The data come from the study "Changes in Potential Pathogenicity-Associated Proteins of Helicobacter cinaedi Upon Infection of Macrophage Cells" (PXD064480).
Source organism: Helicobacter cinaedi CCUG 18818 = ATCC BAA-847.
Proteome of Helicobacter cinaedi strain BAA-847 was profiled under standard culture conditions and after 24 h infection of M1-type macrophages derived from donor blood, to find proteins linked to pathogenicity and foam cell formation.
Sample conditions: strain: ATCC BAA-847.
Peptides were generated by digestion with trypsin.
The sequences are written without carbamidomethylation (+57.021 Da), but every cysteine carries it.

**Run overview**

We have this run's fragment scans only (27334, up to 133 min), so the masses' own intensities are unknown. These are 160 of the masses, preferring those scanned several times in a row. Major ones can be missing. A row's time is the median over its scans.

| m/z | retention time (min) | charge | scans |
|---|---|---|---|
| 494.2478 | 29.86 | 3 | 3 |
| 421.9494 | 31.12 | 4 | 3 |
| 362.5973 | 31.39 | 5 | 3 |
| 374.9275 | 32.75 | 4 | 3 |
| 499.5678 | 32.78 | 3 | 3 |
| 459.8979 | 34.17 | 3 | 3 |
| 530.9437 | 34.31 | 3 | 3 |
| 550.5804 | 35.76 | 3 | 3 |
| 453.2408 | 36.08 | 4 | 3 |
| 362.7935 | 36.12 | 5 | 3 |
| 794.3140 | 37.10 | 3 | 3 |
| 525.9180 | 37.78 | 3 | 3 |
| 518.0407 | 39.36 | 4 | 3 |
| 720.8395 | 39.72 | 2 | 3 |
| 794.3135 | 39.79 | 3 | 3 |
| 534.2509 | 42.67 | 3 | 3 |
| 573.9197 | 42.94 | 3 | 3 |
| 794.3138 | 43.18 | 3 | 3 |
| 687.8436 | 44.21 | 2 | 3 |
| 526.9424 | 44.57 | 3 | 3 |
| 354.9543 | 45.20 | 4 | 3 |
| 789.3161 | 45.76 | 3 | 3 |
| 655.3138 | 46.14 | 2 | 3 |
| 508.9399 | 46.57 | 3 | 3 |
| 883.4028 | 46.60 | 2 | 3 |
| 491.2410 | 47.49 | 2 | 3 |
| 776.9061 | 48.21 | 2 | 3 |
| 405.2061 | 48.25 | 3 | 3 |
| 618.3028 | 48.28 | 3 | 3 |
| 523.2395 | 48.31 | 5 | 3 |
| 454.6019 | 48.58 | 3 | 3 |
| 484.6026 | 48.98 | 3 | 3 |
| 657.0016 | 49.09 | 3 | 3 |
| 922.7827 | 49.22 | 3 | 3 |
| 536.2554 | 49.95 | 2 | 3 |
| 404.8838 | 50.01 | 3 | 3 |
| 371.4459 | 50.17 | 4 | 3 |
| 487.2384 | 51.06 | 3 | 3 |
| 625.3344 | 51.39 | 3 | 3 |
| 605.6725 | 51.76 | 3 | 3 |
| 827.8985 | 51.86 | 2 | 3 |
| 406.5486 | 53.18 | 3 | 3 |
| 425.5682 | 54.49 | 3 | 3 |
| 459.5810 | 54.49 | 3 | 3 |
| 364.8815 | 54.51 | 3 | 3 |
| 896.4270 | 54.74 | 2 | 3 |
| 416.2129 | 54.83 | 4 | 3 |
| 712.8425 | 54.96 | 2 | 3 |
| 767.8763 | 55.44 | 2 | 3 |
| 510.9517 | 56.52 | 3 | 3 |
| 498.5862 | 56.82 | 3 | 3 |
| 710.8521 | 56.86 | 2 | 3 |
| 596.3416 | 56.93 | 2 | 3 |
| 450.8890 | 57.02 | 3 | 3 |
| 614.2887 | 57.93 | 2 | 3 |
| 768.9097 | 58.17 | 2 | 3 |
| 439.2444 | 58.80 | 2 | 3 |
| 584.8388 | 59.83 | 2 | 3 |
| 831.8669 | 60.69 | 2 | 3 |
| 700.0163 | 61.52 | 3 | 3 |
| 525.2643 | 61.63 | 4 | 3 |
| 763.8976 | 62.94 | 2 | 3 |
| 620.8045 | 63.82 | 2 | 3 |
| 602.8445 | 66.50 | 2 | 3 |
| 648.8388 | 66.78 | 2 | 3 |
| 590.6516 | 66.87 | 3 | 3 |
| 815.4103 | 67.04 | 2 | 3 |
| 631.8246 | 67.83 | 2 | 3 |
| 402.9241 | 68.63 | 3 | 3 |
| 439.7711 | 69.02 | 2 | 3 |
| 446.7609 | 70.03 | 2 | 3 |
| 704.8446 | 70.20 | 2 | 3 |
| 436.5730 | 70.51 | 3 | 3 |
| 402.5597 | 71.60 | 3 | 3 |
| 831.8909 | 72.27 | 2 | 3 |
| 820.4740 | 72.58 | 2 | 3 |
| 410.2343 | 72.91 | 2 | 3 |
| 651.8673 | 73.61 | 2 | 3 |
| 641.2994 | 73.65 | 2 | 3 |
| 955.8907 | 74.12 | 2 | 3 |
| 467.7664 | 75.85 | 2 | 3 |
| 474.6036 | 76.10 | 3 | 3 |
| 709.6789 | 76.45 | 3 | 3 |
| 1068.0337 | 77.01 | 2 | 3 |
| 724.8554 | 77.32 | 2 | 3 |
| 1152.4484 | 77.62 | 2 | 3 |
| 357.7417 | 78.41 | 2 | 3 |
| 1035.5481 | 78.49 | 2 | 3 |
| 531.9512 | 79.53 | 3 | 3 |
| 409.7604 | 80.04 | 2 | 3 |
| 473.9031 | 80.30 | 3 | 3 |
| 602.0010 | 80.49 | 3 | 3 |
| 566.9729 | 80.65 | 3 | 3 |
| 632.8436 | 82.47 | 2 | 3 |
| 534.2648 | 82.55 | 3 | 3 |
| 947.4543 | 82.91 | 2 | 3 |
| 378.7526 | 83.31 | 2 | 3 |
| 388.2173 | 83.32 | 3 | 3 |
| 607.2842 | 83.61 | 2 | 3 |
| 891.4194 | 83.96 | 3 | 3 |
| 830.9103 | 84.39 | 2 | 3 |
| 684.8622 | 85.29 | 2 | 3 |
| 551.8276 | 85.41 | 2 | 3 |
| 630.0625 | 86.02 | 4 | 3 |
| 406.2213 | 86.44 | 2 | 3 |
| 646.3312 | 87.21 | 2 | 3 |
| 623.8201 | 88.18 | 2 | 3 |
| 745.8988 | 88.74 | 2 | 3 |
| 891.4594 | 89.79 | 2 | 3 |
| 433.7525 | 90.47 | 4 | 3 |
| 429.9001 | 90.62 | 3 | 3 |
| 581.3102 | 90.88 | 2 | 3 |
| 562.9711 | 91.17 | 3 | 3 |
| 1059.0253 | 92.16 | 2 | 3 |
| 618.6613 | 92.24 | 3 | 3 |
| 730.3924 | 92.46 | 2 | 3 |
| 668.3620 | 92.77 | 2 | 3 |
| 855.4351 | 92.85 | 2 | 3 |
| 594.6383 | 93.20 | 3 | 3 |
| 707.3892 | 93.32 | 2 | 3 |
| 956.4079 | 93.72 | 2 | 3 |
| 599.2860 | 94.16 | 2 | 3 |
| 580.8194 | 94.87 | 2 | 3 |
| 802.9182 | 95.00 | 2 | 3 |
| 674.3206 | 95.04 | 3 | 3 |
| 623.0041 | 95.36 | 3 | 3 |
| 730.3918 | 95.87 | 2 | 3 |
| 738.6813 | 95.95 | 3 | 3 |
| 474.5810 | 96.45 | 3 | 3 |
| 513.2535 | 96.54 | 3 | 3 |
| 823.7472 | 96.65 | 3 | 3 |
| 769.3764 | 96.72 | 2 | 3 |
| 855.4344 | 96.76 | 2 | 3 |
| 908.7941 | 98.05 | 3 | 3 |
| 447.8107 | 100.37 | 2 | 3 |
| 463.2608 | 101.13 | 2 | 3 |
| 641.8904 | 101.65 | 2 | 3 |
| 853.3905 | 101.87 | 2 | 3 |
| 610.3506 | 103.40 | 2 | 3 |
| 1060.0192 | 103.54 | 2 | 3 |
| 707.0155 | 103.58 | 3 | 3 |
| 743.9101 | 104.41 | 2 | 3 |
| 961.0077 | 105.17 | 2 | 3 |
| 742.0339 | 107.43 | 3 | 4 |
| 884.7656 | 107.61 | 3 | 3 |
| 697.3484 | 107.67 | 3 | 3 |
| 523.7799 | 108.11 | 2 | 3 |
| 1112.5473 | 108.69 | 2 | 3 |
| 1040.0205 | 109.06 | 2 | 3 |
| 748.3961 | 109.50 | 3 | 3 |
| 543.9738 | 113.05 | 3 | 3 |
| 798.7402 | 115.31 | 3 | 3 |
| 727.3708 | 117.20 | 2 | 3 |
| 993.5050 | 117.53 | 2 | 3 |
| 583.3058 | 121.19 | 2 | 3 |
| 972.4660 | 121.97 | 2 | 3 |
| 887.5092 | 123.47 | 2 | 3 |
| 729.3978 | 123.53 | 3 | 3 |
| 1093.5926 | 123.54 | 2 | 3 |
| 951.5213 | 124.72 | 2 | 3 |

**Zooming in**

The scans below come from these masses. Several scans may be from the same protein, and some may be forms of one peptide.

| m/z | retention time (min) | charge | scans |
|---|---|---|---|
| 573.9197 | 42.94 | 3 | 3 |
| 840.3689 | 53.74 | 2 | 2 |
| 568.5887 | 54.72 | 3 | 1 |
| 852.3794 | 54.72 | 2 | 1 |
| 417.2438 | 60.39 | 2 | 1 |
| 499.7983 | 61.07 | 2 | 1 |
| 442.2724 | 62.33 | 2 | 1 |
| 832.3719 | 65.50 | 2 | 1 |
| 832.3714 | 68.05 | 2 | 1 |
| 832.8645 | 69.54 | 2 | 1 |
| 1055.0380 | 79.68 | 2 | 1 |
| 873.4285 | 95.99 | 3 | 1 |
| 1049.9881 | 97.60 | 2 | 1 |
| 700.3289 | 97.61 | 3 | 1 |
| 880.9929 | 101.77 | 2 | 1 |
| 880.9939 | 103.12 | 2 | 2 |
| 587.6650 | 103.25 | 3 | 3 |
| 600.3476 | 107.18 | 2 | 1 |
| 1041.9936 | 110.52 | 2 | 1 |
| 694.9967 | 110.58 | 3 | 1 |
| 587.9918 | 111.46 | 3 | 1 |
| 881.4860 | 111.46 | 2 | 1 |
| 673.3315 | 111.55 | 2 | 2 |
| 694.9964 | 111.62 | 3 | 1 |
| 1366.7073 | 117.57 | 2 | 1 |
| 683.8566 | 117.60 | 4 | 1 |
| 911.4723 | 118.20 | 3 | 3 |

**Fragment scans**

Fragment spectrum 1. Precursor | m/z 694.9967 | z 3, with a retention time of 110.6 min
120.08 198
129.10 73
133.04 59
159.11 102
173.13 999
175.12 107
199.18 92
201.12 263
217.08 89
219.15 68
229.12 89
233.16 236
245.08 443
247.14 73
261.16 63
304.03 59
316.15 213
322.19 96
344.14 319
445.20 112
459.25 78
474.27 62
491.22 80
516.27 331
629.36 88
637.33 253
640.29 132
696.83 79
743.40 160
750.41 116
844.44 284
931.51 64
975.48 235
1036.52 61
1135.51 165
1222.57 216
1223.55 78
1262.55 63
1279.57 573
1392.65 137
Ion assignments: 173.13 [a2], 1279.57 [y11], 245.08 [DE internal], 516.27 [y4], 344.14 [DEV internal], 844.44 [y7], 201.12 [b2], 233.16 [FI-CO internal], 975.48 [y8], 316.15 [b3], 120.08 [imm F], 1135.51 [y9], 743.40 [y6], 1392.65 [y12], 640.29 [y11++], 445.20 [b4], 175.12 [y1], 322.19 [y2], 229.12 [ID internal], 217.08 [DE-CO internal], 629.36 [y5], 491.22 [DEVF internal], 696.83 [y12++], 459.25 [y3], 247.14 [VF internal], 219.15 [VF-CO internal], 1262.55 [y11-NH3], 261.16 [FI internal], 133.04 [imm C(cam)]
Match: SIDEVFIGSCMTNIGHFR
Confidence in the match: 99%
Source protein: Aconitate hydratase B (acnB, A0AAI8QH17)

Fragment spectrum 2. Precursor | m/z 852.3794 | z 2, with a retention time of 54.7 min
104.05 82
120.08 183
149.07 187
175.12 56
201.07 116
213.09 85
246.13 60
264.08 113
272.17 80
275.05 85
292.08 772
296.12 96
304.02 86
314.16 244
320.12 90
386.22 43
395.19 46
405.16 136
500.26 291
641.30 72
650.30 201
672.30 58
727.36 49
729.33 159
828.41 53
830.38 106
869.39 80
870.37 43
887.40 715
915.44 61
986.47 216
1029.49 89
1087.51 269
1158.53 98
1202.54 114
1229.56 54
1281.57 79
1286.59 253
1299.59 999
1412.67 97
Ion assignments: 1299.59 [y13], 292.08 [b2], 887.40 [y9], 500.26 [y4], 1087.51 [y11], 986.47 [y10], 650.30 [y13++], 729.33 [y7], 405.16 [b3], 1202.54 [y12], 264.08 [a2], 830.38 [y8], 1412.67 [y14], 213.09 [PD internal], 104.05 [imm M], 869.39 [y9-H2O], 641.30 [y13-H2O++], 672.30 [y6], 175.12 [y1], 870.37 [y9-NH3]
Match: MCLPDTVGTGGDSHTR
Confidence in the match: 99%
Source protein: Aconitate hydratase B (acnB, A0AAI8QH17)

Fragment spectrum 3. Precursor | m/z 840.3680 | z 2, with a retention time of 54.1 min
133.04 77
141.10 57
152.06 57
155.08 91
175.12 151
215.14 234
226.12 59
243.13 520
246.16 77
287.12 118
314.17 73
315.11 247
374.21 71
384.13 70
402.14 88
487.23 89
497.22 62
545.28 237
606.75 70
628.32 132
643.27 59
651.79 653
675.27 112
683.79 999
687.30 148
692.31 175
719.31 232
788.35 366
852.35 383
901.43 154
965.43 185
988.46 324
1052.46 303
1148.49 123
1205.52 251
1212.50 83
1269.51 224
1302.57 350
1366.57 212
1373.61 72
Ion assignments: 683.79 [y12++], 651.79 [y12-CH4SO++], 243.13 [b2], 852.35 [y7], 788.35 [y7-CH4SO], 1302.57 [y12-CH4SO], 988.46 [y9-CH4SO], 1052.46 [y9], 1205.52 [y11-CH4SO], 315.11 [PGC internal], 545.28 [y5], 215.14 [a2], 719.31 [y13++], 1269.51 [y11], 1366.57 [y12], 965.43 [y8], 692.31 [y6], 901.43 [y8-CH4SO], 175.12 [y1], 687.30 [y13-CH4SO++], 628.32 [y6-CH4SO], 1148.49 [y10-CH4SO], 675.27 [y12-NH3++], 155.08 [PG internal], 402.14 [PGCS internal], 1212.50 [y10], 133.04 [imm C(cam)], 246.16 [y2], 314.17 [b3], 1373.61 [y13-CH4SO], 374.21 [y3], 606.75 [y10++], 226.12 [APG internal]
Match: LEAPGCSLCM[Oxidation]GNQAR
Confidence in the match: 99%
Source protein: Aconitate hydratase B (acnB, A0AAI8QH17)

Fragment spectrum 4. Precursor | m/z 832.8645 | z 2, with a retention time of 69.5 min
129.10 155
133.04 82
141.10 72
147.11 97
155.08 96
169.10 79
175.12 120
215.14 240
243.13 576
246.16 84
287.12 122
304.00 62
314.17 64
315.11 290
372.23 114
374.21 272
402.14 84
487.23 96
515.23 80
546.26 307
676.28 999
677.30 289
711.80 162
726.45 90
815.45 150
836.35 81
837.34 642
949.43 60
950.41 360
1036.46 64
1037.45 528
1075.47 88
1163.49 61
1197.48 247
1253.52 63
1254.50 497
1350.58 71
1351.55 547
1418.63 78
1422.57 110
Relative to scan 3, the neutral mass is about 15.01 Da lighter. The peaks in common include scan 3's b2, b3, y1, y2 and y3. Shifted by that mass: scan 3's y6 to 677.30, y7 to 837.34, y8 to 950.41, y9 to 1037.45, y10 to 1197.48.
Ion assignments: 676.28 [y12++], 837.34 [y7], 243.13 [b2], 1351.55 [y12], 1037.45 [y9], 1254.50 [y11], 950.41 [y8], 546.26 [y5], 315.11 [PGC internal], 677.30 [y6], 374.21 [y3], 1197.48 [y10], 215.14 [a2], 711.80 [y13++], 175.12 [y1], 155.08 [PG internal], 402.14 [PGCS internal], 246.16 [y2], 133.04 [imm C(cam)], 515.23 [PGCSL internal], 169.10 [AP internal], 141.10 [AP-CO internal], 314.17 [b3]
Match: LEAPGCSLCMGN[Deamidated]QAR
Confidence in the match: 98%
Source protein: Aconitate hydratase B (acnB, A0AAI8QH17)

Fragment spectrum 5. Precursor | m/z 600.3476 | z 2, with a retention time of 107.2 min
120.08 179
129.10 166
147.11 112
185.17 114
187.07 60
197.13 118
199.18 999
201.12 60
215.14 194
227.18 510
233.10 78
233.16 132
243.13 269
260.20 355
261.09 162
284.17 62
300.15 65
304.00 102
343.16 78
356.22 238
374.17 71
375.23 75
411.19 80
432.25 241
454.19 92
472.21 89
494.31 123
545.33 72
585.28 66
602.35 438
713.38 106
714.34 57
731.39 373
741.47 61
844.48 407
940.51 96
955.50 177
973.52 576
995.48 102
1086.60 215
Ion assignments: 199.18 [a2], 973.52 [y9], 227.18 [b2], 602.35 [y6], 844.48 [y8], 731.39 [y7], 260.20 [y2], 243.13 [LE internal], 432.25 [y4], 356.22 [b3], 1086.60 [y10], 215.14 [LE-CO internal], 955.50 [y9-H2O], 129.10 [y1-H2O], 147.11 [y1], 713.38 [y7-H2O], 940.51 [b9], 343.16 [GLGD internal], 375.23 [y3], 545.33 [y5], 300.15 [IEG internal], 187.07 [EG internal]
Match: ILEIEGLGDLK
Confidence in the match: 99%
Source protein: Aconitate hydratase B (acnB, A0AAI8QH17)

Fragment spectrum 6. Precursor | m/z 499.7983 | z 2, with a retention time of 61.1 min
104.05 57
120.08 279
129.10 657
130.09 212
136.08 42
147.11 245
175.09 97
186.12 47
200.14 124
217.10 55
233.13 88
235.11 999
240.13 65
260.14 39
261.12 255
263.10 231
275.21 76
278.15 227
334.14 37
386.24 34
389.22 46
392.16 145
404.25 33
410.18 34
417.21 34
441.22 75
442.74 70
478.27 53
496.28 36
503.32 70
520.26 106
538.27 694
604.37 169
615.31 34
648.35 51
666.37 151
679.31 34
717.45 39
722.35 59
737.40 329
Ion assignments: 129.10 [y1-H2O], 147.11 [y1], 130.09 [y1-NH3], 604.37 [y5], 275.21 [y2], 503.32 [y4], 478.27 [b5-H2O], 717.45 [y6], 496.28 [b5], 386.24 [y3-H2O], 404.25 [y3]
Match: [Gln->pyro-Glu]-QGLLTVEKK
Confidence in the match: 99%
Source protein: Aconitate hydratase B (acnB, A0AAI8QH17)

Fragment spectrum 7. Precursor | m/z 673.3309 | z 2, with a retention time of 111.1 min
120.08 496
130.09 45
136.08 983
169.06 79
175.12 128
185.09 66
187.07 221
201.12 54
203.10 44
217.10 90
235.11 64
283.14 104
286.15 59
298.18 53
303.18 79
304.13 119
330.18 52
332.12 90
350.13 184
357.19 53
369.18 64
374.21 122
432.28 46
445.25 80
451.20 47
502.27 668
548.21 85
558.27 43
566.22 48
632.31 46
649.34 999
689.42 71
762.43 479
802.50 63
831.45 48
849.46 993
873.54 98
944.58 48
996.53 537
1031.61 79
Ion assignments: 649.34 [y7], 849.46 [y9], 136.08 [imm Y], 502.27 [y6], 996.53 [y10], 120.08 [imm F], 762.43 [y8], 187.07 [b2], 350.13 [b3], 175.12 [y1], 374.21 [y4], 217.10 [FS-H2O internal], 332.12 [b3-H2O], 445.25 [y5], 303.18 [y3], 169.06 [b2-H2O], 235.11 [FS internal], 286.15 [y3-NH3], 201.12 [SL internal], 357.19 [y4-NH3], 566.22 [b5-H2O], 831.45 [y9-H2O], 632.31 [y7-NH3]
Match: EGYFSLFGAAGAR
Confidence in the match: 99%
Source protein: Aconitate hydratase B (acnB, A0AAI8QH17)

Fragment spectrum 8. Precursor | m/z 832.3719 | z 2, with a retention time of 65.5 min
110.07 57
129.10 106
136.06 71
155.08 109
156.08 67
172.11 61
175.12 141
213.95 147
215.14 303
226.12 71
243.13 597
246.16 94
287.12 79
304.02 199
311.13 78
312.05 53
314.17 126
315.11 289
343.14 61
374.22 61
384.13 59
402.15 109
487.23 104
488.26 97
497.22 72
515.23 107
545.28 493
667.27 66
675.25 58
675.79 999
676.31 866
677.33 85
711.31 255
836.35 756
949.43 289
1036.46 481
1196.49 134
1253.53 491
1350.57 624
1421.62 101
Relative to scan 4, this peptide measures about 0.99 Da lighter. The peaks in common include scan 4's b2, b3, y1, y2 and y3. Moved by the same mass: scan 4's y5 to 545.28, y7 to 836.35, y8 to 949.43, y9 to 1036.46, y10 to 1196.49.
Ion assignments: 675.79 [y12++], 836.35 [y7], 1350.57 [y12], 243.13 [b2], 545.28 [y5], 1253.53 [y11], 1036.46 [y9], 215.14 [a2], 315.11 [PGC internal], 949.43 [y8], 711.31 [y13++], 175.12 [y1], 1196.49 [y10], 314.17 [b3], 402.15 [PGCS internal], 155.08 [PG internal], 515.23 [PGCSL internal], 1421.62 [y13], 488.26 [y4], 246.16 [y2], 226.12 [APG internal], 667.27 [y12-NH3++], 374.22 [y3], 675.25 [PGCSLC internal]
Match: LEAPGCSLCMGNQAR
Confidence in the match: 99%
Source protein: Aconitate hydratase B (acnB, A0AAI8QH17)

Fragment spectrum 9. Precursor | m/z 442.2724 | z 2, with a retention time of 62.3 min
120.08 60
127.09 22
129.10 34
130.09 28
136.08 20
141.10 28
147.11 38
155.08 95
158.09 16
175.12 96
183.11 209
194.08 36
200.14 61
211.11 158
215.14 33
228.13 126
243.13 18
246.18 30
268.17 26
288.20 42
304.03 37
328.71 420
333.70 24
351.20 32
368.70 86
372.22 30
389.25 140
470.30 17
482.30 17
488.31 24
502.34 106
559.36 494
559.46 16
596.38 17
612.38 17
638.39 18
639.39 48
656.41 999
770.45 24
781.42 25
Ion assignments: 656.41 [y6], 559.36 [y5], 328.71 [y6++], 211.11 [b2-NH3], 389.25 [y3], 228.13 [b2], 502.34 [y4], 175.12 [y1], 155.08 [PG internal], 200.14 [a2], 639.39 [y6-NH3], 288.20 [y2], 215.14 [IT internal], 372.22 [y3-NH3], 268.17 [PGI internal], 770.45 [y7], 127.09 [PG-CO internal], 482.30 [PGITL internal], 158.09 [y1-NH3]
Match: LNPGITLR
Confidence in the match: 99%
Source protein: Aconitate hydratase B (acnB, A0AAI8QH17)

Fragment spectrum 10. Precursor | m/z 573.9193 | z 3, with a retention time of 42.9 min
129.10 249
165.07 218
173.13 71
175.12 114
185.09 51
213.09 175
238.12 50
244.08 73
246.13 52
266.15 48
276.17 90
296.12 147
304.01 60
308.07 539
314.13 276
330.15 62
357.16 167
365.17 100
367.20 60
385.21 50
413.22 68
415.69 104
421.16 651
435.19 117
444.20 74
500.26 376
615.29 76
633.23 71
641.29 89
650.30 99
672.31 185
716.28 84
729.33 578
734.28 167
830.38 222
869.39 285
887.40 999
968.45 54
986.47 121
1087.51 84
Relative to scan 2, the neutral mass is about 15.99 Da heavier. Recurring here: that scan's y4, y6, y7, y8, y9, y10, y11 and y13++. Moved by the same mass: scan 2's b2 to 308.07, b3 to 421.16.
Ion assignments: 887.40 [y9], 421.16 [b3], 729.33 [y7], 308.07 [b2], 500.26 [y4], 869.39 [y9-H2O], 314.13 [PDT internal], 830.38 [y8], 672.31 [y6], 213.09 [PD internal], 357.16 [b3-CH4SO], 734.28 [b6], 296.12 [PDT-H2O internal], 986.47 [y10], 435.19 [y9-H2O++], 175.12 [y1], 415.69 [y8++], 365.17 [y7++], 650.30 [y13++], 276.17 [y2], 641.29 [y13-H2O++], 1087.51 [y11], 716.28 [b6-H2O], 615.29 [y5], 444.20 [y9++], 244.08 [b2-CH4SO], 633.23 [b5], 413.22 [y3], 968.45 [y10-H2O], 185.09 [PD-CO internal]
Match: M[Oxidation]CLPDTVGTGGDSHTR
Confidence in the match: 99%
Source protein: Aconitate hydratase B (acnB, A0AAI8QH17)

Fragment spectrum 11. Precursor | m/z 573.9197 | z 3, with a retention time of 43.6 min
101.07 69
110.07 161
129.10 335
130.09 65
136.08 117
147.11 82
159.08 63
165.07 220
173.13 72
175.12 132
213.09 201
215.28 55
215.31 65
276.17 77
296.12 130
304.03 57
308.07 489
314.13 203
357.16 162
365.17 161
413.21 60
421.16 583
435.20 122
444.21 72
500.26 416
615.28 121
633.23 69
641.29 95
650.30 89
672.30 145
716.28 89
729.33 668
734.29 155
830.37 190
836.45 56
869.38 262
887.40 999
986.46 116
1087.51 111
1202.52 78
Same precursor as scan 10. The peaks in common include scan 10's y7, y7++, y8, y9, y9++, y10, y11 and y13++.
Ion assignments: 887.40 [y9], 729.33 [y7], 421.16 [b3], 308.07 [b2], 500.26 [y4], 869.38 [y9-H2O], 314.13 [PDT internal], 213.09 [PD internal], 830.37 [y8], 357.16 [b3-CH4SO], 365.17 [y7++], 110.07 [imm H], 734.29 [b6], 672.30 [y6], 175.12 [y1], 296.12 [PDT-H2O internal], 435.20 [y9-H2O++], 615.28 [y5], 986.46 [y10], 1087.51 [y11], 641.29 [y13-H2O++], 650.30 [y13++], 716.28 [b6-H2O], 1202.52 [y12], 276.17 [y2], 444.21 [y9++], 633.23 [b5], 159.08 [GT internal]
Match: M[Oxidation]CLPDTVGTGGDSHTR
Confidence in the match: 99%
Source protein: Aconitate hydratase B (acnB, A0AAI8QH17)

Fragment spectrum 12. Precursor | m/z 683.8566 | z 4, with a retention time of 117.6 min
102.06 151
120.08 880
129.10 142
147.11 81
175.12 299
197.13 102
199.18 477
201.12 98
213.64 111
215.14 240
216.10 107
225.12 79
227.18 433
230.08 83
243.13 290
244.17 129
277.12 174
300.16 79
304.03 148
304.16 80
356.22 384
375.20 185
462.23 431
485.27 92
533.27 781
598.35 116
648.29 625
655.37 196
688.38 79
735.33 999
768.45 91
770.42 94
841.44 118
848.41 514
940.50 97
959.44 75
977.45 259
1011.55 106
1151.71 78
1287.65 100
Against scan 5, the neutral mass is about 1532.72 Da heavier. Shared peaks include scan 5's b2, b3 and b9.
Ion assignments: 735.33 [y7], 120.08 [imm F], 533.27 [y5], 648.29 [y6], 848.41 [y8], 199.18 [a2], 227.18 [b2], 462.23 [y4], 356.22 [b3], 175.12 [y1], 243.13 [LE internal], 977.45 [y9], 215.14 [LE-CO internal], 655.37 [b6], 375.20 [y3], 277.12 [FE internal], 102.06 [imm E], 201.12 [LS internal], 940.50 [b9], 768.45 [b7], 304.16 [y2], 225.12 [LE-H2O internal], 300.16 [IEG internal], 959.44 [y9-H2O]
Match: ILEIEGLGDLKVEQAFELSDASAER
Confidence in the match: 99%
Source protein: Aconitate hydratase B (acnB, A0AAI8QH17)

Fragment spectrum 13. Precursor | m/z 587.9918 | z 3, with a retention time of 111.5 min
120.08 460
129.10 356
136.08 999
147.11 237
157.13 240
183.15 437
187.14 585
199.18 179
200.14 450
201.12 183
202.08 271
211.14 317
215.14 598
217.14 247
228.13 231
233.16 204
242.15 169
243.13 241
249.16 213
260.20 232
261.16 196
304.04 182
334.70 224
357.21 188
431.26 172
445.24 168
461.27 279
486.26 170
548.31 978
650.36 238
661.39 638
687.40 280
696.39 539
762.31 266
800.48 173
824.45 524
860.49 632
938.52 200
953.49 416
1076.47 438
Ion assignments: 136.08 [imm Y], 548.31 [y5], 661.39 [y6], 215.14 [IE-CO internal], 696.39 [b6], 824.45 [y7], 200.14 [NI-CO internal], 183.15 [PI-CO internal], 953.49 [y8], 129.10 [y1-H2O], 211.14 [PI internal], 461.27 [y4], 202.08 [SN internal], 243.13 [IE internal], 147.11 [y1], 260.20 [y2], 228.13 [NI internal], 938.52 [b8], 357.21 [b3], 201.12 [a2], 486.26 [b4]
Match: LN[Deamidated]KEPIIEYLSSNIK
Confidence in the match: 75%
Source protein: Aconitate hydratase B (acnB, A0AAI8QH17), if the peptide is right

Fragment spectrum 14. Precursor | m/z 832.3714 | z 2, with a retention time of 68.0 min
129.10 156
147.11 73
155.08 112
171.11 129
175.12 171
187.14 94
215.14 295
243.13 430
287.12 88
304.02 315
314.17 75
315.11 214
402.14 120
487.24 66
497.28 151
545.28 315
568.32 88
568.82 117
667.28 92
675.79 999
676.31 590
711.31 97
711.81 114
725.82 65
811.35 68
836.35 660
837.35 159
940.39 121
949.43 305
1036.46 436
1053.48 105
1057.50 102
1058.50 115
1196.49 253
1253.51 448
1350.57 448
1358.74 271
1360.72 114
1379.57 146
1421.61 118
Same precursor as scan 8, but 3 min later. The peaks in common include scan 8's y8, y9, y10, y11, y12, y12++, y13 and y13++.
Ion assignments: 675.79 [y12++], 836.35 [y7], 676.31 [y6], 1253.51 [y11], 1350.57 [y12], 1036.46 [y9], 243.13 [b2], 545.28 [y5], 949.43 [y8], 215.14 [a2], 1196.49 [y10], 315.11 [PGC internal], 175.12 [y1], 402.14 [PGCS internal], 1421.61 [y13], 711.81 [y13++ 13C], 155.08 [PG internal], 711.31 [y13++], 667.28 [y12-NH3++], 314.17 [b3]
Match: LEAPGCSLCMGNQAR
Confidence in the match: 99%
Source protein: Aconitate hydratase B (acnB, A0AAI8QH17)

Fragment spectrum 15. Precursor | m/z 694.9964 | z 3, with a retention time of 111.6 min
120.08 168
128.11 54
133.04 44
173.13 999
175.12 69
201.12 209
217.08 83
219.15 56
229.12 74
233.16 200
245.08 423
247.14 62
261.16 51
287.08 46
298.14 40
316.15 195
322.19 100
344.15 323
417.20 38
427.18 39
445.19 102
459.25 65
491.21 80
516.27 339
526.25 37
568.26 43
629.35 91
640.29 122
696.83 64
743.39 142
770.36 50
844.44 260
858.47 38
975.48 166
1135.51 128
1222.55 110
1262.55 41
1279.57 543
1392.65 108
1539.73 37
The same precursor as scan 1. Recurring here: scan 1's y6, y7, y8, y9, y11, y11++, y12 and y12++.
Ion assignments: 173.13 [a2], 1279.57 [y11], 245.08 [DE internal], 516.27 [y4], 344.15 [DEV internal], 844.44 [y7], 201.12 [b2], 233.16 [FI-CO internal], 316.15 [b3], 120.08 [imm F], 975.48 [y8], 743.39 [y6], 1135.51 [y9], 640.29 [y11++], 1222.55 [y10], 1392.65 [y12], 445.19 [b4], 322.19 [y2], 629.35 [y5], 217.08 [DE-CO internal], 491.21 [DEVF internal], 229.12 [ID internal], 175.12 [y1], 459.25 [y3], 696.83 [y12++], 247.14 [VF internal], 219.15 [VF-CO internal], 261.16 [FI internal], 770.36 [y13++], 133.04 [imm C(cam)], 568.26 [y9++], 1262.55 [y11-NH3], 298.14 [b3-H2O], 427.18 [b4-H2O], 417.20 [a4], 1539.73 [y13], 526.25 [b5-H2O]
Match: SIDEVFIGSCMTNIGHFR
Confidence in the match: 99%
Source protein: Aconitate hydratase B (acnB, A0AAI8QH17)

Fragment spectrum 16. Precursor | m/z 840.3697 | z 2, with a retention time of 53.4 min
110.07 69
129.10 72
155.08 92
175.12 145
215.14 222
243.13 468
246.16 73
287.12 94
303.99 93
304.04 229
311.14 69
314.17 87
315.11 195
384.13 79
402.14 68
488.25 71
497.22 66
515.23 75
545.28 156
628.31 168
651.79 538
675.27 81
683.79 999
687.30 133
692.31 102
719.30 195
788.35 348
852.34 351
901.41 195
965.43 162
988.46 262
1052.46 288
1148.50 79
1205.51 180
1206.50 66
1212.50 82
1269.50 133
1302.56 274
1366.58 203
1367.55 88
Same precursor as scan 3. Recurring here: that scan's y7, y8, y9, y10, y11, y12, y12++ and y13++.
Ion assignments: 683.79 [y12++], 651.79 [y12-CH4SO++], 243.13 [b2], 852.34 [y7], 788.35 [y7-CH4SO], 1052.46 [y9], 1302.56 [y12-CH4SO], 988.46 [y9-CH4SO], 215.14 [a2], 1366.58 [y12], 315.11 [PGC internal], 719.30 [y13++], 1205.51 [y11-CH4SO], 628.31 [y6-CH4SO], 965.43 [y8], 545.28 [y5], 175.12 [y1], 687.30 [y13-CH4SO++], 1269.50 [y11], 692.31 [y6], 155.08 [PG internal], 314.17 [b3], 1212.50 [y10], 675.27 [y12-NH3++], 1148.50 [y10-CH4SO], 515.23 [PGCSL internal], 246.16 [y2], 488.25 [y4], 402.14 [PGCS internal]
Match: LEAPGCSLCM[Oxidation]GNQAR
Confidence in the match: 99%
Source protein: Aconitate hydratase B (acnB, A0AAI8QH17)

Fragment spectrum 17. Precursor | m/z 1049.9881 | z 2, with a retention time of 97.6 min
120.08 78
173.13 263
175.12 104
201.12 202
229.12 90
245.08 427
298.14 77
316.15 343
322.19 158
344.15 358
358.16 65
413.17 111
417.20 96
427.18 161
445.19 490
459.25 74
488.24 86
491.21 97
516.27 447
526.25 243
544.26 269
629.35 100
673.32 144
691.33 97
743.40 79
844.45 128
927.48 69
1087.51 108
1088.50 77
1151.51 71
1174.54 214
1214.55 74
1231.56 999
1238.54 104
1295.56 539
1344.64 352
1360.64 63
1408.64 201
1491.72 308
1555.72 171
Compared with scan 1, this peptide measures about 15.99 Da heavier. Recurring here: that scan's b4, y1, y2, y3, y4, y5, y6 and y7. Shifted by that mass: that scan's y9 to 1151.51, y11 to 1295.56, y12 to 1408.64.
Ion assignments: 1231.56 [y11-CH4SO], 1295.56 [y11], 445.19 [b4], 516.27 [y4], 245.08 [DE internal], 344.15 [DEV internal], 1344.64 [y12-CH4SO], 316.15 [b3], 1491.72 [y13-CH4SO], 544.26 [b5], 173.13 [a2], 526.25 [b5-H2O], 1174.54 [y10-CH4SO], 201.12 [b2], 1408.64 [y12], 1555.72 [y13], 427.18 [b4-H2O], 322.19 [y2], 673.32 [b6-H2O], 844.45 [y7], 1087.51 [y9-CH4SO], 175.12 [y1], 1238.54 [y10], 629.35 [y5], 491.21 [DEVF internal], 691.33 [b6], 417.20 [a4], 229.12 [ID internal], 743.40 [y6], 120.08 [imm F], 298.14 [b3-H2O], 459.25 [y3], 1151.51 [y9], 927.48 [y8-CH4SO]
Match: SIDEVFIGSCM[Oxidation]TNIGHFR
Confidence in the match: 99%
Source protein: Aconitate hydratase B (acnB, A0AAI8QH17)

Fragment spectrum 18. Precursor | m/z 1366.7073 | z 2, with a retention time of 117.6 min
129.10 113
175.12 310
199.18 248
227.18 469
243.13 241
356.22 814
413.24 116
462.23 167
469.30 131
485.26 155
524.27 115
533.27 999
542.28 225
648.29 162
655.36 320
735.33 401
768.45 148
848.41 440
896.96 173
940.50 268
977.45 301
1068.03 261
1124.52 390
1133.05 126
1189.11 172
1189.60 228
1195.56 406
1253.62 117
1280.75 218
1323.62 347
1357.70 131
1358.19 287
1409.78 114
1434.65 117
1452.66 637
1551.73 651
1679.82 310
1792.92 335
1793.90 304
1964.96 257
The same neutral mass as scan 12, in a different charge state and at about the same time. The peaks in common include scan 12's b9, y1, y4, y5, y6, y7, y8 and y9.
Ion assignments: 533.27 [y5], 356.22 [b3], 1551.73 [y14], 1452.66 [y13], 227.18 [b2], 848.41 [y8], 1195.56 [y11], 735.33 [y7], 1124.52 [y10], 1323.62 [y12], 1792.92 [y16], 655.36 [b6], 175.12 [y1], 1679.82 [y15], 977.45 [y9], 1358.19 [parent-NH3++], 940.50 [b9], 1068.03 [y20++], 1964.96 [y18], 199.18 [a2], 243.13 [LE internal], 1280.75 [b12], 896.96 [y16++], 462.23 [y4], 648.29 [y6], 485.26 [LEIE internal], 768.45 [b7], 469.30 [b4], 1357.70 [parent-H2O++], 1434.65 [y13-H2O], 1253.62 [y23++], 413.24 [IEGL internal], 1409.78 [b13]
Match: ILEIEGLGDLKVEQAFELSDASAER
Confidence in the match: 99%
Source protein: Aconitate hydratase B (acnB, A0AAI8QH17)

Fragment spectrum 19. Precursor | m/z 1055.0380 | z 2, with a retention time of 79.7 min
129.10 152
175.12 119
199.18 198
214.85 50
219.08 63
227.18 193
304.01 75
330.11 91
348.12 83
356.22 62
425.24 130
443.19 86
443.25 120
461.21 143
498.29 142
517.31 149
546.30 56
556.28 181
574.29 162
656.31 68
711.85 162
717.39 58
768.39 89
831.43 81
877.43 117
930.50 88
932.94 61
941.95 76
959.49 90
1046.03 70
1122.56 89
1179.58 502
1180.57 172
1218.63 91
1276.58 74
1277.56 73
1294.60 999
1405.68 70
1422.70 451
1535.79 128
Ion assignments: 1294.60 [y11], 1179.58 [y10], 1422.70 [y12], 199.18 [a2], 227.18 [b2], 556.28 [b5-H2O], 711.85 [y12++], 574.29 [b5], 517.31 [y4], 461.21 [IESM internal], 425.24 [b4-H2O], 1535.79 [y13], 443.25 [b4], 175.12 [y1], 877.43 [y15++], 330.11 [ESM-H2O internal], 959.49 [y8], 1122.56 [y9], 768.39 [y13++], 930.50 [b8], 348.12 [ESM internal], 831.43 [y7], 941.95 [y16++], 1276.58 [y11-H2O], 1277.56 [y11-NH3], 1405.68 [y12-NH3], 1046.03 [parent-H2O++], 219.08 [SM internal], 356.22 [b3], 932.94 [y16-H2O++], 717.39 [y6], 546.30 [a5]
Match: LIESMIKN[Deamidated]GYQNAETLQR
Confidence in the match: 99%
Source protein: Aconitate hydratase B (acnB, A0AAI8QH17)

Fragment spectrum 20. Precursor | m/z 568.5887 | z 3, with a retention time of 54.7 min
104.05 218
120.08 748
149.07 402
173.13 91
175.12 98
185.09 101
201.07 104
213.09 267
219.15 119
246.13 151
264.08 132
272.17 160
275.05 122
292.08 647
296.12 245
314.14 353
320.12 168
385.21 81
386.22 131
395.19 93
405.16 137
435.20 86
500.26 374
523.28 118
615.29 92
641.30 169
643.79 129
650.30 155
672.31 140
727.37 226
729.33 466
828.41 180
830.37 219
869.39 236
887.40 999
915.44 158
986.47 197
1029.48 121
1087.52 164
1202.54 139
Same neutral mass as scan 2, at another charge and at about the same time. Shared peaks include that scan's y6, y7, y8, y9, y10, y11, y12 and y13++.
Ion assignments: 887.40 [y9], 292.08 [b2], 729.33 [y7], 500.26 [y4], 314.14 [PDT internal], 213.09 [PD internal], 296.12 [PDT-H2O internal], 869.39 [y9-H2O], 830.37 [y8], 104.05 [imm M], 986.47 [y10], 641.30 [y13-H2O++], 1087.52 [y11], 650.30 [y13++], 672.31 [y6], 1202.54 [y12], 405.16 [b3], 264.08 [a2], 185.09 [PD-CO internal], 175.12 [y1], 615.29 [y5], 435.20 [y9-H2O++]
Match: MCLPDTVGTGGDSHTR
Confidence in the match: 99%
Source protein: Aconitate hydratase B (acnB, A0AAI8QH17)
Another precursor seems to contribute: GDFVGAENSTGFHNPR (3+, m/z 568.93): 272.17 [y2], 320.12 [b3], 386.22 [y3], 523.28 [y4], 727.37 [y6], 828.41 [y7]

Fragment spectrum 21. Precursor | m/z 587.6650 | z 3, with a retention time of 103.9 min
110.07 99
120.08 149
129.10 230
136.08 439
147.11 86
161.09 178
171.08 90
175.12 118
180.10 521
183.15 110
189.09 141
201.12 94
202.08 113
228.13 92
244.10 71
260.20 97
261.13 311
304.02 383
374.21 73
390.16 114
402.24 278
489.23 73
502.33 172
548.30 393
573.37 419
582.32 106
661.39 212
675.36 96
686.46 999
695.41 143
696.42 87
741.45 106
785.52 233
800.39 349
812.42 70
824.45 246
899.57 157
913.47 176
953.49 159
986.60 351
Ion assignments: 136.08 [imm Y], 548.30 [y5], 824.45 [y7], 129.10 [y1-H2O], 661.39 [y6], 953.49 [y8], 695.41 [b6], 582.32 [b5], 260.20 [y2], 228.13 [b2], 147.11 [y1]
Match: LNKEPIIEYLSSNIK
Confidence in the match: 99%
Source protein: Aconitate hydratase B (acnB, A0AAI8QH17)

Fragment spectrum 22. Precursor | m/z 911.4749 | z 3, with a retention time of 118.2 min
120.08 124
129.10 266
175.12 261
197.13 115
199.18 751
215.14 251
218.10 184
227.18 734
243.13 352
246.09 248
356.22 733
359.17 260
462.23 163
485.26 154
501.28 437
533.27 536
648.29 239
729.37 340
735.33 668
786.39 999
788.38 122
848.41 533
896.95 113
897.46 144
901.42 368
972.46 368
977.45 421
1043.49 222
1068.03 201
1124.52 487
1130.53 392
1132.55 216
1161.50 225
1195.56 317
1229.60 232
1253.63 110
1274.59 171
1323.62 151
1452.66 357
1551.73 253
Same neutral mass as scan 18, at another charge. The peaks in common include scan 18's y10, y11, y12, y13, y14, y16++, y20++ and y23++.
Ion assignments: 199.18 [a2], 227.18 [b2], 356.22 [b3], 735.33 [y7], 533.27 [y5], 848.41 [y8], 1124.52 [y10], 977.45 [y9], 1452.66 [y13], 243.13 [LE internal], 1195.56 [y11], 175.12 [y1], 1551.73 [y14], 215.14 [LE-CO internal], 648.29 [y6], 1132.55 [y21++], 1068.03 [y20++], 462.23 [y4], 485.26 [LEIE internal], 1323.62 [y12], 897.46 [y16++ 13C], 120.08 [imm F], 896.95 [y16++], 1253.63 [y23++]
Match: ILEIEGLGDLKVEQAFELSDASAER
Confidence in the match: 99%
Source protein: Aconitate hydratase B (acnB, A0AAI8QH17)

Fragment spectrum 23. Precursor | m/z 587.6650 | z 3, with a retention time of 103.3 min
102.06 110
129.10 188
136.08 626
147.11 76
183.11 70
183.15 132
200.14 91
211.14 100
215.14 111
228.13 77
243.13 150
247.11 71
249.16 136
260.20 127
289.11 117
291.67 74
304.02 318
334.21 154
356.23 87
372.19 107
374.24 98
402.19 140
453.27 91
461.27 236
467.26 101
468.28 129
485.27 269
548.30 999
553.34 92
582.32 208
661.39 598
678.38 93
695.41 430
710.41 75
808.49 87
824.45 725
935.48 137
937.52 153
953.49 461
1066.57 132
The same precursor as scan 21. Recurring here: that scan's b5, b6, y1, y2, y5, y6, y7 and y8.
Ion assignments: 548.30 [y5], 824.45 [y7], 136.08 [imm Y], 661.39 [y6], 953.49 [y8], 695.41 [b6], 485.27 [b4], 461.27 [y4], 582.32 [b5], 129.10 [y1-H2O], 243.13 [IE internal], 935.48 [y8-H2O], 1066.57 [y9], 183.15 [PI-CO internal], 260.20 [y2], 289.11 [SSN internal], 215.14 [IE-CO internal], 102.06 [imm E], 372.19 [NKE internal], 467.26 [b4-H2O], 211.14 [PI internal], 374.24 [y3], 678.38 [b6-NH3], 200.14 [a2], 453.27 [EPII internal], 356.23 [b3], 808.49 [b7], 228.13 [b2], 147.11 [y1], 291.67 [b5++]
Match: LNKEPIIEYLSSNIK
Confidence in the match: 99%
Source protein: Aconitate hydratase B (acnB, A0AAI8QH17)

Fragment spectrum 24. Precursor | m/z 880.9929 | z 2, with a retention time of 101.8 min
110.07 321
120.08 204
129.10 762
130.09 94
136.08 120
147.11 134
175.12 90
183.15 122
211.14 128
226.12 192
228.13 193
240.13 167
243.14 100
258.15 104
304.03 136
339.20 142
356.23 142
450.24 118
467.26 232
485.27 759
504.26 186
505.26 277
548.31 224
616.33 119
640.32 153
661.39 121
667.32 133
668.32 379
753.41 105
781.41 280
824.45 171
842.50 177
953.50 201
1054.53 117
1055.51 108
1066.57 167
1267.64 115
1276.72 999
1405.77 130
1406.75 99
Same neutral mass as scan 21, at another charge, but 2 min earlier. Recurring here: scan 21's b2, y1, y5, y6, y7 and y8.
Ion assignments: 1276.72 [y11], 129.10 [y1-H2O], 485.27 [b4], 467.26 [b4-H2O], 548.31 [y5], 953.50 [y8], 228.13 [b2], 824.45 [y7], 1066.57 [y9], 240.13 [KE-H2O internal], 356.23 [b3], 339.20 [b3-NH3], 147.11 [y1], 1405.77 [y12], 211.14 [PI internal], 183.15 [PI-CO internal], 661.39 [y6], 136.08 [imm Y], 616.33 [PIIEY internal], 258.15 [KE internal], 243.14 [NK internal], 130.09 [y1-NH3]
Match: LNKEPIIEYLSSNIK
Confidence in the match: 99%
Source protein: Aconitate hydratase B (acnB, A0AAI8QH17)

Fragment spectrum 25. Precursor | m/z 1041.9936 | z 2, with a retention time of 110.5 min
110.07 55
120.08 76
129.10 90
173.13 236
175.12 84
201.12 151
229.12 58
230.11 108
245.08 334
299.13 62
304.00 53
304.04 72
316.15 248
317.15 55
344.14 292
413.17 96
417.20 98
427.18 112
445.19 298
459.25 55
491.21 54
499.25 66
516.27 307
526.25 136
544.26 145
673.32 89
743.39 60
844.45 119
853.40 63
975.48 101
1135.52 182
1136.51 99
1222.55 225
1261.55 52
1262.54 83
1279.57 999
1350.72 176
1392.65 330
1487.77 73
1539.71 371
The same neutral mass as scan 1, in a different charge state and at about the same time. Recurring here: that scan's y3, y4, y6, y7, y8, y9, y11 and y12.
Ion assignments: 1279.57 [y11], 1539.71 [y13], 245.08 [DE internal], 1392.65 [y12], 516.27 [y4], 445.19 [b4], 344.14 [DEV internal], 316.15 [b3], 173.13 [a2], 1222.55 [y10], 1135.52 [y9], 201.12 [b2], 544.26 [b5], 526.25 [b5-H2O], 844.45 [y7], 427.18 [b4-H2O], 975.48 [y8], 417.20 [a4], 673.32 [b6-H2O], 175.12 [y1], 1262.54 [y11-NH3], 120.08 [imm F], 499.25 [y4-NH3], 743.39 [y6], 229.12 [ID internal], 110.07 [imm H], 459.25 [y3], 491.21 [DEVF internal], 1261.55 [y11-H2O]
Match: SIDEVFIGSCMTNIGHFR
Confidence in the match: 99%
Source protein: Aconitate hydratase B (acnB, A0AAI8QH17)

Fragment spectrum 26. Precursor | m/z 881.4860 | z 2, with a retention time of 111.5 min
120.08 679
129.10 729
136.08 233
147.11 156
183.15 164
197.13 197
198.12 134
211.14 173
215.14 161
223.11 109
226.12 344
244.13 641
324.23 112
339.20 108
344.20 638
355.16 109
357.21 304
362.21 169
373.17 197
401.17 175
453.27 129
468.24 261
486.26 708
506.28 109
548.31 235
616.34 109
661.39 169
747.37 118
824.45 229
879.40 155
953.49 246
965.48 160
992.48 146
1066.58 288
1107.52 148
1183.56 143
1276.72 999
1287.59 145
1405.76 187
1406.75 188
Compared with scan 21, the neutral mass is about 0.98 Da heavier. The peaks in common include that scan's y1, y5, y6, y7 and y8.
Ion assignments: 1276.72 [y11], 129.10 [y1-H2O], 486.26 [b4], 357.21 [b3], 1066.58 [y9], 468.24 [b4-H2O], 953.49 [y8], 548.31 [y5], 136.08 [imm Y], 824.45 [y7], 373.17 [N[Deamidated]KE internal], 1406.75 [y12 13C], 1405.76 [y12], 661.39 [y6], 147.11 [y1], 453.27 [EPII internal], 324.23 [PII internal], 616.34 [PIIEY internal], 355.16 [N[Deamidated]KE-H2O internal], 339.20 [b3-H2O]
Match: LN[Deamidated]KEPIIEYLSSNIK
Confidence in the match: 98%
Source protein: Aconitate hydratase B (acnB, A0AAI8QH17)

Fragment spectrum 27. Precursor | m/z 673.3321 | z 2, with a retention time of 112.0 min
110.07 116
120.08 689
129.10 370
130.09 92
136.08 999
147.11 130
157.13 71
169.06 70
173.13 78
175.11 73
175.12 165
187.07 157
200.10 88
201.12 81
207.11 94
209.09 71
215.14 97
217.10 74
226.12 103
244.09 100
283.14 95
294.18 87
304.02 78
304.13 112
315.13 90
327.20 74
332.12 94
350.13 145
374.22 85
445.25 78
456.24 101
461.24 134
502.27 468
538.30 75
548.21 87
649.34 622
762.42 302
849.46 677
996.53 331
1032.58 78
Same precursor as scan 7. The peaks in common include that scan's y1, y4, y5, y6, y7, y8, y9 and y10.
Ion assignments: 136.08 [imm Y], 120.08 [imm F], 849.46 [y9], 649.34 [y7], 502.27 [y6], 996.53 [y10], 762.42 [y8], 175.12 [y1], 187.07 [b2], 350.13 [b3], 332.12 [b3-H2O], 200.10 [GAA internal], 374.22 [y4], 201.12 [SL internal], 173.13 [SL-CO internal], 445.25 [y5], 169.06 [b2-H2O]
Match: EGYFSLFGAAGAR
Confidence in the match: 99%
Source protein: Aconitate hydratase B (acnB, A0AAI8QH17)

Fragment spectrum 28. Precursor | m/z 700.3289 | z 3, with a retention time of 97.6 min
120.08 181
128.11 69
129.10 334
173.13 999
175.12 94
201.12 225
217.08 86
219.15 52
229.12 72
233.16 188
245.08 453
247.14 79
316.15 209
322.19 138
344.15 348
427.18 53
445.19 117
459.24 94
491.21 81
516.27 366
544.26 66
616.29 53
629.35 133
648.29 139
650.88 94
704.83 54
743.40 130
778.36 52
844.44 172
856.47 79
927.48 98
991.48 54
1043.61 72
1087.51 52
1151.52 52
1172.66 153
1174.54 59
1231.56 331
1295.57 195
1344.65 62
Same neutral mass as scan 17, in a different charge state and at about the same time. Recurring here: that scan's y2, y3, y4, y5, y6, y7, y9 and y11.
Ion assignments: 173.13 [a2], 245.08 [DE internal], 516.27 [y4], 344.15 [DEV internal], 1231.56 [y11-CH4SO], 201.12 [b2], 316.15 [b3], 1295.57 [y11], 120.08 [imm F], 844.44 [y7], 648.29 [y11++], 322.19 [y2], 629.35 [y5], 743.40 [y6], 445.19 [b4], 927.48 [y8-CH4SO], 459.24 [y3], 175.12 [y1], 217.08 [DE-CO internal], 491.21 [DEVF internal], 247.14 [VF internal], 229.12 [ID internal], 544.26 [b5], 1344.65 [y12-CH4SO], 1174.54 [y10-CH4SO], 704.83 [y12++], 991.48 [y8], 616.29 [y11-CH4SO++], 427.18 [b4-H2O], 219.15 [VF-CO internal], 1087.51 [y9-CH4SO], 778.36 [y13++], 1151.52 [y9]
Match: SIDEVFIGSCM[Oxidation]TNIGHFR
Confidence in the match: 99%
Source protein: Aconitate hydratase B (acnB, A0AAI8QH17)

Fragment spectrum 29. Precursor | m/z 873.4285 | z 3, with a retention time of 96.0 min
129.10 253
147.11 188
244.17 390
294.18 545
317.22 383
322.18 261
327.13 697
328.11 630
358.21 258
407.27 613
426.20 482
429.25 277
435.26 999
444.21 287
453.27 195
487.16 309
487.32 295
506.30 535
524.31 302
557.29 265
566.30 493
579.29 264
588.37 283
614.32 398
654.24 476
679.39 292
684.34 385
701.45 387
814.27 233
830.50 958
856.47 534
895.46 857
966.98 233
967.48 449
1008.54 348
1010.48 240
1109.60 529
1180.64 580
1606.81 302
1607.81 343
Ion assignments: 435.26 [b4-H2O], 895.46 [y8], 327.13 [PND internal], 328.11 [DPD internal], 1180.64 [y11], 506.30 [b5-H2O], 1109.60 [y10], 566.30 [y5], 654.24 [PNDPDD internal], 967.48 [y18++ 13C], 244.17 [y2], 684.34 [b6], 1008.54 [y9], 1607.81 [y15 13C], 487.16 [CPND internal], 524.31 [b5], 1606.81 [y15], 679.39 [y6], 429.25 [y4], 322.18 [b3-H2O], 358.21 [y3], 129.10 [y1-H2O], 966.98 [y18++], 453.27 [b4], 147.11 [y1]
Match: EPILACPNDPDDVATLSEIHANPK at M+2
Confidence in the match: 99%
Source protein: Aconitate hydratase B (acnB, A0AAI8QH17)

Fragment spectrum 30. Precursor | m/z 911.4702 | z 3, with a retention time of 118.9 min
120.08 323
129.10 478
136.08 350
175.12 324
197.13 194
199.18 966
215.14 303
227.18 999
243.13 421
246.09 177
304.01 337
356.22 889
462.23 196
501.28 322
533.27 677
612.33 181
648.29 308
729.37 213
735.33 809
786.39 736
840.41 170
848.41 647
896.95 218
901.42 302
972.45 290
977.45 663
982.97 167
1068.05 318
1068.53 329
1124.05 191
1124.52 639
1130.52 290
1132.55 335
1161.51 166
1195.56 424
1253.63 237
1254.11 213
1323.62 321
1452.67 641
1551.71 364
Same neutral mass as scan 12, at another charge. The peaks in common include scan 12's b3, y1, y4, y5, y6, y7, y8 and y9.
Ion assignments: 227.18 [b2], 199.18 [a2], 356.22 [b3], 735.33 [y7], 533.27 [y5], 977.45 [y9], 848.41 [y8], 1452.67 [y13], 1124.52 [y10], 1195.56 [y11], 243.13 [LE internal], 1551.71 [y14], 1132.55 [y21++], 175.12 [y1], 120.08 [imm F], 1323.62 [y12], 1068.05 [y20++], 648.29 [y6], 215.14 [LE-CO internal], 896.95 [y16++], 462.23 [y4], 1124.05 [y21-NH3++], 840.41 [y15++], 982.97 [y18++]
Match: ILEIEGLGDLKVEQAFELSDASAER
Confidence in the match: 99%
Source protein: Aconitate hydratase B (acnB, A0AAI8QH17)

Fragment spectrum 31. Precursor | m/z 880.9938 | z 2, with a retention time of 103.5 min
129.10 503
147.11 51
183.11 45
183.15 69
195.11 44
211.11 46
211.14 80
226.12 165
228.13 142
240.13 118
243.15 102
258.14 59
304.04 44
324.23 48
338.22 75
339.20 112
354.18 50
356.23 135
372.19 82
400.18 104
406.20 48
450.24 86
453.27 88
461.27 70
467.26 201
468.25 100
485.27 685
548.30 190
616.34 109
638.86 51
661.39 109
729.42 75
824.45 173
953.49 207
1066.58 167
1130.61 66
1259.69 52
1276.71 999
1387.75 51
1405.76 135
The same neutral mass as scan 21, at another charge and at about the same time. Shared peaks include that scan's b2, y1, y5, y6, y7 and y8.
Ion assignments: 1276.71 [y11], 485.27 [b4], 129.10 [y1-H2O], 953.49 [y8], 467.26 [b4-H2O], 548.30 [y5], 824.45 [y7], 1066.58 [y9], 228.13 [b2], 1405.76 [y12], 356.23 [b3], 240.13 [KE-H2O internal], 339.20 [b3-NH3], 661.39 [y6], 616.34 [PIIEY internal], 243.15 [NK internal], 468.25 [b4-NH3], 453.27 [EPII internal], 372.19 [NKE internal], 211.14 [PI internal], 338.22 [b3-H2O], 729.42 [PIIEYL internal], 461.27 [y4], 183.15 [PI-CO internal], 258.14 [KE internal], 1259.69 [y11-NH3], 638.86 [y11++], 147.11 [y1], 1387.75 [b12], 354.18 [NKE-H2O internal], 324.23 [PII internal], 406.20 [IEY internal], 211.11 [b2-NH3]
Match: LNKEPIIEYLSSNIK
Confidence in the match: 99%
Source protein: Aconitate hydratase B (acnB, A0AAI8QH17)

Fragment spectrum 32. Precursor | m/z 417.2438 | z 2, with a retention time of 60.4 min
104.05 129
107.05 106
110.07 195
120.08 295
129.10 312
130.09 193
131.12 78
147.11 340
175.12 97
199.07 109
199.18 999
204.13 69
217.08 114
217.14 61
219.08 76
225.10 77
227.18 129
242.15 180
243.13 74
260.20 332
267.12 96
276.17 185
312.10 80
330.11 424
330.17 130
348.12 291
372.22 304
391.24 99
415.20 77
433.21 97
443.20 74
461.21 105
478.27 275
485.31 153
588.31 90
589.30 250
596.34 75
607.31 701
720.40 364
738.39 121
Compared with scan 19, this peptide measures about 1275.59 Da lighter. The peaks in common include scan 19's b2. Shifted by that mass: scan 19's y12 to 147.11 (y1 here), y13 to 260.20 (y2 here).
Ion assignments: 199.18 [a2], 607.31 [y5], 330.11 [ESM-H2O internal], 720.40 [y6], 147.11 [y1], 260.20 [y2], 129.10 [y1-H2O], 348.12 [ESM internal], 478.27 [y4], 589.30 [y5-H2O], 130.09 [y1-NH3], 330.17 [IES internal], 227.18 [b2], 104.05 [imm M], 217.08 [ES internal], 199.07 [ES-H2O internal], 461.21 [IESM internal], 391.24 [y3], 219.08 [SM internal], 243.13 [IE internal]
Match: LIESMIK
Confidence in the match: 99%
Source protein: Aconitate hydratase B (acnB, A0AAI8QH17)

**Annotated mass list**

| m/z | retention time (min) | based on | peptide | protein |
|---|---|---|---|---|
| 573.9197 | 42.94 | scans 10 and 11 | M[Oxidation]CLPDTVGTGGDSHTR | acnB |
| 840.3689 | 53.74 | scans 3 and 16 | LEAPGCSLCM[Oxidation]GNQAR | acnB |
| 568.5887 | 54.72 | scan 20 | MCLPDTVGTGGDSHTR | acnB |
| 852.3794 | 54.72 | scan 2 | MCLPDTVGTGGDSHTR | acnB |
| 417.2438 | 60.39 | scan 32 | LIESMIK | acnB |
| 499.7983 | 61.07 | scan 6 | [Gln->pyro-Glu]-QGLLTVEKK | acnB |
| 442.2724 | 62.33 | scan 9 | LNPGITLR | acnB |
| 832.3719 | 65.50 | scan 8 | LEAPGCSLCMGNQAR | acnB |
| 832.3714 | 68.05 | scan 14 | LEAPGCSLCMGNQAR | acnB |
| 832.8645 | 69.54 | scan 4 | LEAPGCSLCMGN[Deamidated]QAR | acnB |
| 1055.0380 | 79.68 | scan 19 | LIESMIKN[Deamidated]GYQNAETLQR | acnB |
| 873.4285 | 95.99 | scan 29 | EPILACPNDPDDVATLSEIHANPK at M+2 | acnB |
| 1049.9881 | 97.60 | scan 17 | SIDEVFIGSCM[Oxidation]TNIGHFR | acnB |
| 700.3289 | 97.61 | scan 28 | SIDEVFIGSCM[Oxidation]TNIGHFR | acnB |
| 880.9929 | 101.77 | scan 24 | LNKEPIIEYLSSNIK | acnB |
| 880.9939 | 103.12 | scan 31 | LNKEPIIEYLSSNIK | acnB |
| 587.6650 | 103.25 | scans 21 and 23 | LNKEPIIEYLSSNIK | acnB |
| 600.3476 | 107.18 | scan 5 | ILEIEGLGDLK | acnB |
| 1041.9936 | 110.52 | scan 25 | SIDEVFIGSCMTNIGHFR | acnB |
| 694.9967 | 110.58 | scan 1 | SIDEVFIGSCMTNIGHFR | acnB |
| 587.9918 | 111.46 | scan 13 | LN[Deamidated]KEPIIEYLSSNIK (uncertain) | acnB, if the peptide is right |
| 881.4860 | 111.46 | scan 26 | LN[Deamidated]KEPIIEYLSSNIK | acnB |
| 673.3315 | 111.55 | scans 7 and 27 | EGYFSLFGAAGAR | acnB |
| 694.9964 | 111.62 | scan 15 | SIDEVFIGSCMTNIGHFR | acnB |
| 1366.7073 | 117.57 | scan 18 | ILEIEGLGDLKVEQAFELSDASAER | acnB |
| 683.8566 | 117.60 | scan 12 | ILEIEGLGDLKVEQAFELSDASAER | acnB |
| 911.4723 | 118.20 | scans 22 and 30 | ILEIEGLGDLKVEQAFELSDASAER | acnB |

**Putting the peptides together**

- Scans 1, 2, 3, 4, 5, 6, 7, 8, 9, 10, 11, 12, 14, 15, 16, 17, 18, 19, 20, 21, 22, 23, 24, 25, 26, 27, 28, 29, 30, 31 and 32: 12 peptides of Aconitate hydratase B (acnB, A0AAI8QH17). These scans cover residues 486-501, 540-547, 560-568, 578-602, 611-643, 679-702, 706-723 and 755-782 of its 859 residues. Scan 13 may belong here too.